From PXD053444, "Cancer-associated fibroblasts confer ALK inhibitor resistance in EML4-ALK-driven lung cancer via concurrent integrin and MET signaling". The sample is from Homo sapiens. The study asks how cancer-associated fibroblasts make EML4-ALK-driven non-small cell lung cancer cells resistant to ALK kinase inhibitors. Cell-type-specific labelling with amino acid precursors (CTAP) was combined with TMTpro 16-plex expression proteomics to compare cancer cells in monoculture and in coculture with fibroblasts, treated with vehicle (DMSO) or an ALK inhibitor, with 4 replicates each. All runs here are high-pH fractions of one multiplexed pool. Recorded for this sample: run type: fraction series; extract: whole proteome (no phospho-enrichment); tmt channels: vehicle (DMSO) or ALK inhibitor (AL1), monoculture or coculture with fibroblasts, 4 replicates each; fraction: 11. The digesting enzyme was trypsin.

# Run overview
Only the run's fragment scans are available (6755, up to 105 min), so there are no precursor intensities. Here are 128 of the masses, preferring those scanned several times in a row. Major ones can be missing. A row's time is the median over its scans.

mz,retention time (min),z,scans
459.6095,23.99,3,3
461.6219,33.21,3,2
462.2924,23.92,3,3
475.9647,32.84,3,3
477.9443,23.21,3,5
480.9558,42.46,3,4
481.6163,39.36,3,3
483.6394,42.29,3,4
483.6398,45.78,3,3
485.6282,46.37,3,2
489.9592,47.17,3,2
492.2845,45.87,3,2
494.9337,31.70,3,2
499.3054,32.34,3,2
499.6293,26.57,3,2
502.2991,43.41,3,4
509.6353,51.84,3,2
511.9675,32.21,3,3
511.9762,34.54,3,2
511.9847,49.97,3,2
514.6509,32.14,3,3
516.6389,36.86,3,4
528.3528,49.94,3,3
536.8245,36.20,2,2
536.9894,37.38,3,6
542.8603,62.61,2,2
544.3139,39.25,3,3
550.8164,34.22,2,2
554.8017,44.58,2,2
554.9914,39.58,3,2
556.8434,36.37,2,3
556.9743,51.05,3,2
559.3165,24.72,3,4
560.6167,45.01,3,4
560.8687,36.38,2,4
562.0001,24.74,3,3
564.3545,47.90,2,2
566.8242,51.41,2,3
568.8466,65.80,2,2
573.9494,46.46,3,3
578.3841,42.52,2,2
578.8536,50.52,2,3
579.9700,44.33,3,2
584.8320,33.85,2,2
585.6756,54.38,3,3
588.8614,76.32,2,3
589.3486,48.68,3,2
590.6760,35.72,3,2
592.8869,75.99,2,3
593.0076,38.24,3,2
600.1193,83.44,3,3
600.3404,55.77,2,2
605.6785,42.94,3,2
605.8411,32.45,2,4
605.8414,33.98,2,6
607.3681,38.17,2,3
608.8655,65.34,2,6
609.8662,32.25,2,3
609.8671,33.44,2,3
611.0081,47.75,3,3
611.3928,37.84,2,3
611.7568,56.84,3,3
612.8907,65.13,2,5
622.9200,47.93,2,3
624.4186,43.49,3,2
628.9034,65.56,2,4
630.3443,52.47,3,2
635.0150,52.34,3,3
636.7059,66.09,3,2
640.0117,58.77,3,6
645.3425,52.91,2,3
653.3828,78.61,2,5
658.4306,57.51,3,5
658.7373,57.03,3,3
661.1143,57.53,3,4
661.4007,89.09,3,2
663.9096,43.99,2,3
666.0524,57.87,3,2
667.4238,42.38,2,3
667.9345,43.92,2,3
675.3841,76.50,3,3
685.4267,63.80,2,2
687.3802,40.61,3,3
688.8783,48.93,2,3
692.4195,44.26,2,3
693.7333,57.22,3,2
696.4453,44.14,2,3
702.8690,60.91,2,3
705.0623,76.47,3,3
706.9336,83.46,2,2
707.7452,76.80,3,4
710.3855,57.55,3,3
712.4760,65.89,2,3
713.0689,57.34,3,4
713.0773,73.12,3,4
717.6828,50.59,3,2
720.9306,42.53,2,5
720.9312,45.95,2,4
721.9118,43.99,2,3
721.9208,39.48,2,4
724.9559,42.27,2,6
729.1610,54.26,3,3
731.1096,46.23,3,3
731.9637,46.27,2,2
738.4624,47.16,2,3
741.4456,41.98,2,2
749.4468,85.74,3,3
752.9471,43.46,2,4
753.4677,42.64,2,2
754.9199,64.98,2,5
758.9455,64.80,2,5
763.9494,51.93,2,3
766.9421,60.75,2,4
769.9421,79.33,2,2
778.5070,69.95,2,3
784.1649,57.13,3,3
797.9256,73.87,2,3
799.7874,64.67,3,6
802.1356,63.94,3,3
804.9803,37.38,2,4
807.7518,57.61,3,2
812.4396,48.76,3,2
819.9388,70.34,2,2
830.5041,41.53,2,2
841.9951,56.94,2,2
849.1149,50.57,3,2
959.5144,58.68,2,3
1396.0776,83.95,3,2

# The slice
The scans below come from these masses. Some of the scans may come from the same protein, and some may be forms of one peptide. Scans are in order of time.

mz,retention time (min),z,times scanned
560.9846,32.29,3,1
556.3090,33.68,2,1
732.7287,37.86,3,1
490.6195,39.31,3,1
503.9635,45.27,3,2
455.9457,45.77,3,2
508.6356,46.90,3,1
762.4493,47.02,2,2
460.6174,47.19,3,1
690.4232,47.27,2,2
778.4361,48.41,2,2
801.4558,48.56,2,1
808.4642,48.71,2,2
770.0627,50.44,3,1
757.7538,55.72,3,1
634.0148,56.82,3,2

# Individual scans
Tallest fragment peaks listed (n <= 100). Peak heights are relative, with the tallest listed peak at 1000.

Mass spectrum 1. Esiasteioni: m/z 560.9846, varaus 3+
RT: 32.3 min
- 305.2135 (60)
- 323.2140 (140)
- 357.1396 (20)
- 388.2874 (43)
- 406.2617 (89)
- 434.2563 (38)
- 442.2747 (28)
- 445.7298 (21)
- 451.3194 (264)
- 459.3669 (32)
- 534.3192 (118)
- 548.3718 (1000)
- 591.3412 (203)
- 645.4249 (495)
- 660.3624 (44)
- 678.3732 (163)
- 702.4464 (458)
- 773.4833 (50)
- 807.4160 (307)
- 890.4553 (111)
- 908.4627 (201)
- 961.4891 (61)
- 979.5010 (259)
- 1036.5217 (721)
Labelled peaks: y1 +K(+304.21) (451.3194); y2 +P (548.3718); y3 +P (645.4249); y3++ (323.2140); y4 +G (702.4464); y5 +A (773.4833); b1 +(+304.21)-T (406.2617); b2 +Q (534.3192); b3 +G (591.3412); b4 +S (678.3732); b5 +E (807.4160); b6 +T (908.4627); b7 +A (979.5010); b8 +G (1036.5217); b4-H2O (660.3624); b6-H2O (890.4553); b7-H2O (961.4891); intact tag (305.2135)
Candidate: (+304.21)-TQGSETAGPPK(+304.21) 99%
Protein: Surfeit locus protein 6 (SURF6, O75683)

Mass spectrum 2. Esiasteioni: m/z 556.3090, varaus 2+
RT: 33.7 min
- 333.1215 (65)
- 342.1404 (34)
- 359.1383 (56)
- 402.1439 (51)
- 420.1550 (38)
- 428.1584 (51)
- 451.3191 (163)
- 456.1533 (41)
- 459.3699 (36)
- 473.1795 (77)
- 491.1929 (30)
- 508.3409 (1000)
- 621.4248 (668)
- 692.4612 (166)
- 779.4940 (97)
Labelled peaks: y1 +K(+304.21) (451.3191); y2 +G (508.3409); y3 +L (621.4248); y4 +A (692.4612); y5 +S (779.4940); b3 +SMN (333.1215); b4 +S (420.1550); b5 +A (491.1929); b4-H2O (402.1439); b5-H2O (473.1795)
Candidate: SMNSALGK(+304.21) 99%
Protein: Aminoacyl tRNA synthase complex-interacting multifunctional protein 2 (AIMP2, Q13155)

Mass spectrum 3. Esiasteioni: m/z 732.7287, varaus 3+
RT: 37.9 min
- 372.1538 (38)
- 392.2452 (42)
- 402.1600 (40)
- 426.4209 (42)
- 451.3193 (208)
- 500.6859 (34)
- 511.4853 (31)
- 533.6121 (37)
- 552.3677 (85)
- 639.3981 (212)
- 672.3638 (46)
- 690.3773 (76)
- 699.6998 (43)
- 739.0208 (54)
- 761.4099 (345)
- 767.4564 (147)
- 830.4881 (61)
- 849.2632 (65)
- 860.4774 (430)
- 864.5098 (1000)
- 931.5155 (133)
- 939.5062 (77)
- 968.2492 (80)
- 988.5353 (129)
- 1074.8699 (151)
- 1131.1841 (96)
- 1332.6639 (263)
Labelled peaks: y1 +K(+304.21) (451.3193); y2 +T (552.3677); y3 +S (639.3981); y5 +GA (767.4564); y6 +P (864.5098); b1 +(+304.21)-S (392.2452); b4 +NPS (690.3773); b5 +A (761.4099); b6 +V (860.4774); b7 +A (931.5155); b8 +G (988.5353); b11 +NET (1332.6639); b4-H2O (672.3638); internal GNET (402.1600)
Candidate: (+304.21)-SNPSAVAGNETPGASTK(+304.21) 99%
Protein: Tight junction protein 2 (TJP2, Q9UDY2)

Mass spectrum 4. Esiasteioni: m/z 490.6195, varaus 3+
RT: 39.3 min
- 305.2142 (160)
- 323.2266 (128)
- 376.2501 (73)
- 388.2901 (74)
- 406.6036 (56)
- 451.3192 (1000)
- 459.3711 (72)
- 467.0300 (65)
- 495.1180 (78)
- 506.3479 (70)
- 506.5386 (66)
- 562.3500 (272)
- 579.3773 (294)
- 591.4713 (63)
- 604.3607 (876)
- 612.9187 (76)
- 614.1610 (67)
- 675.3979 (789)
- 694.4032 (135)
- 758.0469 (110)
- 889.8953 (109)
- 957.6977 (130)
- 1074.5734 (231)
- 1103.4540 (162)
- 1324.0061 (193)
Labelled peaks: y1 +K(+304.21) (451.3192); y2 +Q (579.3773); y3 +D (694.4032); b1 +(+304.21)-A (376.2501); b3 +DL (604.3607); b4 +A (675.3979); y2-NH3 (562.3500); intact tag (305.2142)
Candidate: (+304.21)-ADLATDQK(+304.21) 99%
Protein: Bystin (BYSL, Q13895)

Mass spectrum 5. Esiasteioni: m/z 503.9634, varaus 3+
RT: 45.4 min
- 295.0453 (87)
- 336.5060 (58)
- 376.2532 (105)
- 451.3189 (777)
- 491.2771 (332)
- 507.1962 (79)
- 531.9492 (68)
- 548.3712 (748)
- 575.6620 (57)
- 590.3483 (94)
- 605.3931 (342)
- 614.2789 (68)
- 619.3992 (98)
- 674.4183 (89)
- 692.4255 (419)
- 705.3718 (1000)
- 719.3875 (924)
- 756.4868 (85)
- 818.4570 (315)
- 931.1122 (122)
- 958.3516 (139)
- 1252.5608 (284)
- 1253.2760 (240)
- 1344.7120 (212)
Labelled peaks: y1 +K(+304.21) (451.3189); y2 +P (548.3712); y3 +G (605.3931); y4 +S (692.4255); b1 +(+304.21)-A (376.2532); b2 +D (491.2771); b3 +V (590.3483); b4 +D (705.3718); b5 +I (818.4570); y4-H2O (674.4183)
Candidate: (+304.21)-ADVDISGPK(+304.21) 95%
Protein: Neuroblast differentiation-associated protein AHNAK (AHNAK, Q09666)

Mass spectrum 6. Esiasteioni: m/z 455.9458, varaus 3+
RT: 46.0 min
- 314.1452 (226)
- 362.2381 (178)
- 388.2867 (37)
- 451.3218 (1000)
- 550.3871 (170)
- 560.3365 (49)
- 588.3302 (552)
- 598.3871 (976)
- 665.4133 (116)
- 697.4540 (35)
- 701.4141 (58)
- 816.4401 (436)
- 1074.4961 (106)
Labelled peaks: y1 +K(+304.21) (451.3218); y2 +V (550.3871); y3 +D (665.4133); b1 +(+304.21)-G (362.2381); b3 +PE (588.3302); b4 +I (701.4141); b5 +D (816.4401); a3 (560.3365)
Candidate: (+304.21)-GPEIDVK(+304.21) 50%; or (+304.21)-GPELDVK(+304.21) 50%
Protein: Neuroblast differentiation-associated protein AHNAK (AHNAK, Q09666)

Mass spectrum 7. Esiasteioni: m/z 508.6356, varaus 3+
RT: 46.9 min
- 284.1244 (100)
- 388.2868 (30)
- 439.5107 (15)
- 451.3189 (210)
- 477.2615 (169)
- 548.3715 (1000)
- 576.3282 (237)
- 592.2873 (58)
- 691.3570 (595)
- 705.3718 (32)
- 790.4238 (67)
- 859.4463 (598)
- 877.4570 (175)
Labelled peaks: y1 +K(+304.21) (451.3189); y2 +P (548.3715); b2 +(+304.21)-GD (477.2615); b3 +V (576.3282); b4 +D (691.3570); b5 +V (790.4238); b6 +S (877.4570); b6-H2O (859.4463)
Candidate: (+304.21)-GDVDVSVPK(+304.21) 99%
Protein: Neuroblast differentiation-associated protein AHNAK (AHNAK, Q09666)

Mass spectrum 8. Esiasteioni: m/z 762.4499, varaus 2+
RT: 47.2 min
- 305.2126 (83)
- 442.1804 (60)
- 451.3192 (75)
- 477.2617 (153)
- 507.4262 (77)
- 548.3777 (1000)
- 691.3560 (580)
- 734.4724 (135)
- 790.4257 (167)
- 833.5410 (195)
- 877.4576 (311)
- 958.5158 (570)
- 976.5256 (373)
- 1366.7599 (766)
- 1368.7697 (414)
The same neutral mass as scan 7, at another charge and at about the same time. Recurring here: that scan's b2, b4, b5, b6, y1 and y2.
Labelled peaks: y1 +K(+304.21) (451.3192); y2 +P (548.3777); y4 +SV (734.4724); y5 +V (833.5410); b2 +(+304.21)-GD (477.2617); b4 +VD (691.3560); b5 +V (790.4257); b6 +S (877.4576); b7 +V (976.5256); b7-H2O (958.5158); intact tag (305.2126)
Candidate: (+304.21)-GDVDVSVPK(+304.21) 99%
Protein: Neuroblast differentiation-associated protein AHNAK (AHNAK, Q09666)

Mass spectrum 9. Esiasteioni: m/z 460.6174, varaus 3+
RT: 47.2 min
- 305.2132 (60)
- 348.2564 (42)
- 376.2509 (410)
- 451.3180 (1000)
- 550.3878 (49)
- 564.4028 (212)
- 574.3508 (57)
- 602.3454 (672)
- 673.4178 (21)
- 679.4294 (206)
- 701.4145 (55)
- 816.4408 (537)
Labelled peaks: y1 +K(+304.21) (451.3180); y2 +I (564.4028); y3 +D (679.4294); b1 +(+304.21)-A (376.2509); b3 +PE (602.3454); b4 +V (701.4145); b5 +D (816.4408); a1 (348.2564); a3 (574.3508); a4 (673.4178); intact tag (305.2132)
Candidate: (+304.21)-APEVDIK(+304.21) 99%
Protein: Neuroblast differentiation-associated protein AHNAK (AHNAK, Q09666)

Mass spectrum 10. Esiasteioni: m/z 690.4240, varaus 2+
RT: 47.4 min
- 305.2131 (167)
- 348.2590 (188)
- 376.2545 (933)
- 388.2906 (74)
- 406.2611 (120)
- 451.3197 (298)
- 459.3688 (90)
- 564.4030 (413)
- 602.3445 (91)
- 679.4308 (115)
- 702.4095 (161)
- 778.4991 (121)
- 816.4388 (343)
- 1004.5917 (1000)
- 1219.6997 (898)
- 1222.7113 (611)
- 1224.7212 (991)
The same neutral mass as scan 9, at another charge and at about the same time. Shared peaks include that scan's b1, b3, b5, y1, y2 and y3.
Labelled peaks: y1 +K(+304.21) (451.3197); y2 +I (564.4030); y3 +D (679.4308); y4 +V (778.4991); y6 +PE (1004.5917); b1 +(+304.21)-A (376.2545); b3 +PE (602.3445); b5 +VD (816.4388); a1 (348.2590); intact tag (305.2131)
Candidate: (+304.21)-APEVDIK(+304.21) 99%
Protein: Neuroblast differentiation-associated protein AHNAK (AHNAK, Q09666)

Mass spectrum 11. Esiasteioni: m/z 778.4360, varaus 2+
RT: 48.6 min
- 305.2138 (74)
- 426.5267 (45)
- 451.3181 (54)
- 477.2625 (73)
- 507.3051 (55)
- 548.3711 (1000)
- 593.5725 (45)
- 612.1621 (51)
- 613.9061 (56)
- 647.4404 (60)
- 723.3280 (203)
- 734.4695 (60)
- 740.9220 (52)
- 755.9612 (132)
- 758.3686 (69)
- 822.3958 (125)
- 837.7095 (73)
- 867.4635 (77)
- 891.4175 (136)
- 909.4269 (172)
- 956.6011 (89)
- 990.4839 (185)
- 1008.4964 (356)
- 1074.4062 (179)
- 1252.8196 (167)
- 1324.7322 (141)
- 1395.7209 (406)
Labelled peaks: y1 +K(+304.21) (451.3181); y2 +P (548.3711); y3 +V (647.4404); y4 +S (734.4695); b2 +(+304.21)-GD (477.2625); b4 +MD (723.3280); b5 +V (822.3958); b6 +S (909.4269); b7 +V (1008.4964); b6-H2O (891.4175); b7-H2O (990.4839); intact tag (305.2138)
Candidate: (+304.21)-GDMDVSVPK(+304.21) 99%
Protein: Neuroblast differentiation-associated protein AHNAK (AHNAK, Q09666)

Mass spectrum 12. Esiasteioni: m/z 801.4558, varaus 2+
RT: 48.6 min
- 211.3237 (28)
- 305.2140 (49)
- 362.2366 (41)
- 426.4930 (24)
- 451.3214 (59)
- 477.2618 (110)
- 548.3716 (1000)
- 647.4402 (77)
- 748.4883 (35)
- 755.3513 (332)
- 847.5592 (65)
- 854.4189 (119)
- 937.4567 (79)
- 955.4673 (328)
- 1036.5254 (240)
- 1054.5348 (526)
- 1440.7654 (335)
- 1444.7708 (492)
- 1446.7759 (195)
Labelled peaks: y1 +K(+304.21) (451.3214); y2 +P (548.3716); y3 +V (647.4402); y4 +T (748.4883); y5 +V (847.5592); b1 +(+304.21)-G (362.2366); b2 +D (477.2618); b4 +YD (755.3513); b5 +V (854.4189); b6 +T (955.4673); b7 +V (1054.5348); b6-H2O (937.4567); b7-H2O (1036.5254); intact tag (305.2140)
Candidate: (+304.21)-GDYDVTVPK(+304.21) 99%
Protein: Neuroblast differentiation-associated protein AHNAK (AHNAK, Q09666)

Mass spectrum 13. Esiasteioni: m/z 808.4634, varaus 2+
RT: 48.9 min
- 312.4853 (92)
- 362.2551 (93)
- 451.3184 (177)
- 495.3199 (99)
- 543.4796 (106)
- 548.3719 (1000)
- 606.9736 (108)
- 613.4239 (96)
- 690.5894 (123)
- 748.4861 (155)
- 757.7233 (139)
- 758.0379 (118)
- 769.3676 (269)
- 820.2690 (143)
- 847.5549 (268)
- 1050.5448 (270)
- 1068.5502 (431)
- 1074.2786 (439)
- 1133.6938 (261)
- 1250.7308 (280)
Labelled peaks: y1 +K(+304.21) (451.3184); y2 +P (548.3719); y4 +TV (748.4861); y5 +V (847.5549); b4 (769.3676); b7 +VTV (1068.5502); b7-H2O (1050.5448)
Candidate: (+304.21)-GEYDVTVPK(+304.21) 99%
Protein: Neuroblast differentiation-associated protein AHNAK (AHNAK, Q09666)

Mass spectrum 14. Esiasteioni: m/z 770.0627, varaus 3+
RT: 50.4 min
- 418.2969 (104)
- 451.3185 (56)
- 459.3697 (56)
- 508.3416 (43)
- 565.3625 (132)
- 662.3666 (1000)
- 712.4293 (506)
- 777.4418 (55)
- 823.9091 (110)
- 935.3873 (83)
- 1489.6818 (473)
Labelled peaks: y1 +K(+304.21) (451.3185); y2 +G (508.3416); y3 +G (565.3625); y4 +F (712.4293); y12++ (823.9091); b1 +(+304.21)-I (418.2969); b3 +ED (662.3666)
Candidate: (+304.21)-IEDLRSEC(+57.02)SSDFGGK(+304.21) 90%
Protein: GTPase-activating protein and VPS9 domain-containing protein 1 (GAPVD1, Q14C86)

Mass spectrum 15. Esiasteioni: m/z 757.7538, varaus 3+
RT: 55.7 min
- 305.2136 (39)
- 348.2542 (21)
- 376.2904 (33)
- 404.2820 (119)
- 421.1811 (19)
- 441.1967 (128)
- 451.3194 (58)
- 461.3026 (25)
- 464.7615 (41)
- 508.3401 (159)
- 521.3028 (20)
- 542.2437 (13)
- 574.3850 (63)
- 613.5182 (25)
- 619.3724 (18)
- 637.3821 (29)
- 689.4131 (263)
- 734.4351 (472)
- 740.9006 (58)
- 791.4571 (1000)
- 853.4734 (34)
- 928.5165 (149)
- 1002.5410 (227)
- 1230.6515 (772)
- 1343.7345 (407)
Labelled peaks: y1 +K(+304.21) (451.3194); y2 +G (508.3401); y3 +E (637.3821); y4 +P (734.4351); y5 +G (791.4571); y6 +H (928.5165); y6++ (464.7615); y7++ +I (521.3028); b1 +(+304.21)-V (404.2820); b2 +G (461.3026); b3 +I (574.3850); b4 +D (689.4131); b7 +TPD (1002.5410); b9 +ID (1230.6515); b10 +I (1343.7345); b11++ +H (740.9006); y3-H2O (619.3724); a1 (376.2904); internal HGPE (421.1811); internal PDID (441.1967); intact tag (305.2136)
Candidate: (+304.21)-VGIDTPDIDIHGPEGK(+304.21) 99%
Protein: Neuroblast differentiation-associated protein AHNAK (AHNAK, Q09666)

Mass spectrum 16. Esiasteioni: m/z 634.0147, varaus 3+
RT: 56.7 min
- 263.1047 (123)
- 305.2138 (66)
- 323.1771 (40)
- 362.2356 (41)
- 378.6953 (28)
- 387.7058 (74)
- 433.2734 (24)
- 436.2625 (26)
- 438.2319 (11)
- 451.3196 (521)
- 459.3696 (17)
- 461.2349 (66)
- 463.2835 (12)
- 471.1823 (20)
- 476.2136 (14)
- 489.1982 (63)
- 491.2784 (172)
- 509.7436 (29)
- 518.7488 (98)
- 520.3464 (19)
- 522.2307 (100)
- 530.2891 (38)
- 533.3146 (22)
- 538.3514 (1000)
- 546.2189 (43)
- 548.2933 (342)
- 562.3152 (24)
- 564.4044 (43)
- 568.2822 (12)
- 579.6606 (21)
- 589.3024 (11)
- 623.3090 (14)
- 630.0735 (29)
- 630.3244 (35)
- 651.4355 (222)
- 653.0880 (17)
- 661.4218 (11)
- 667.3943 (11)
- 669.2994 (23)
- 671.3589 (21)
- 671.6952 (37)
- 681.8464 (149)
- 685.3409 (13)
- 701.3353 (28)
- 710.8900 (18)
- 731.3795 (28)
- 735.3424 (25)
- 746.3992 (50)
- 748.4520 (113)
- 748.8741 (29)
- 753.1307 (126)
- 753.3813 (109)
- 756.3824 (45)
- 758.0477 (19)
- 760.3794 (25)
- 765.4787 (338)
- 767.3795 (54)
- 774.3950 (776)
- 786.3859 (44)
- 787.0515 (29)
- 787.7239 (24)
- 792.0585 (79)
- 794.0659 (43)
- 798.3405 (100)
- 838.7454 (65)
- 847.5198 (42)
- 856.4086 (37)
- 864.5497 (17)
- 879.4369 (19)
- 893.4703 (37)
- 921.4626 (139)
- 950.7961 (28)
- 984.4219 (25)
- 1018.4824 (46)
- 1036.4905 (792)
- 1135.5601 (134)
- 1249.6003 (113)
Labelled peaks: y1 +K(+304.21) (451.3196); y2 +S (538.3514); y3 +L (651.4355); y4 +N (765.4787); y5 +V (864.5497); b1 +(+304.21)-G (362.2356); b2 +E (491.2784); b5 +GPE (774.3950); b6 +F (921.4626); b7 +D (1036.4905); b8 +V (1135.5601); b9 +N (1249.6003); y2-H2O (520.3464); y4-NH3 (748.4520); y5-NH3 (847.5198); b3-H2O (530.2891); b5-H2O (756.3824); b7-H2O (1018.4824); a2 (463.2835); a5 (746.3992); a6 (893.4703); internal FD (263.1047); internal FDVN (476.2136); internal PEFD (489.1982); intact tag (305.2138)
Candidate: (+304.21)-GEGPEFDVNLSK(+304.21) 99%
Protein: Neuroblast differentiation-associated protein AHNAK (AHNAK, Q09666)

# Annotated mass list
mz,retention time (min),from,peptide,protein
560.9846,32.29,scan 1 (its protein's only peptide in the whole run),(+304.21)-TQGSETAGPPK(+304.21),SURF6 (rests on one peptide)
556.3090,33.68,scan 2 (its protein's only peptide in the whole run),SMNSALGK(+304.21),AIMP2 (rests on one peptide)
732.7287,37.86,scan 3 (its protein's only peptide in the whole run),(+304.21)-SNPSAVAGNETPGASTK(+304.21),TJP2 (rests on one peptide)
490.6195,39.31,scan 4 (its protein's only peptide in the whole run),(+304.21)-ADLATDQK(+304.21),BYSL (rests on one peptide)
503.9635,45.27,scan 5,(+304.21)-ADVDISGPK(+304.21),AHNAK
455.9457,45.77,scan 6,(+304.21)-GPEIDVK(+304.21) (I or L uncertain),AHNAK
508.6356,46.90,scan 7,(+304.21)-GDVDVSVPK(+304.21),AHNAK
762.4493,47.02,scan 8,(+304.21)-GDVDVSVPK(+304.21),AHNAK
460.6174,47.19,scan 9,(+304.21)-APEVDIK(+304.21),AHNAK
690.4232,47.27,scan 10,(+304.21)-APEVDIK(+304.21),AHNAK
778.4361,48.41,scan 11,(+304.21)-GDMDVSVPK(+304.21),AHNAK
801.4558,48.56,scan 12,(+304.21)-GDYDVTVPK(+304.21),AHNAK
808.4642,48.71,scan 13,(+304.21)-GEYDVTVPK(+304.21),AHNAK
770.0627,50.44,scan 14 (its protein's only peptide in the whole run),(+304.21)-IEDLRSEC(+57.02)SSDFGGK(+304.21),GAPVD1 (rests on one peptide)
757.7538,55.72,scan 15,(+304.21)-VGIDTPDIDIHGPEGK(+304.21),AHNAK
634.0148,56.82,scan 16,(+304.21)-GEGPEFDVNLSK(+304.21),AHNAK

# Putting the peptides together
- Scans 5, 6, 7, 8, 9, 10, 11, 12, 13, 15 and 16: 9 peptides of Neuroblast differentiation-associated protein AHNAK (AHNAK, Q09666). These scans cover residues 713-721, 776-784, 1013-1024, 1211-1219, 1467-1475, 1610-1616, 1669-1677, 4032-4038 and 4560-4575 of its 5890 residues.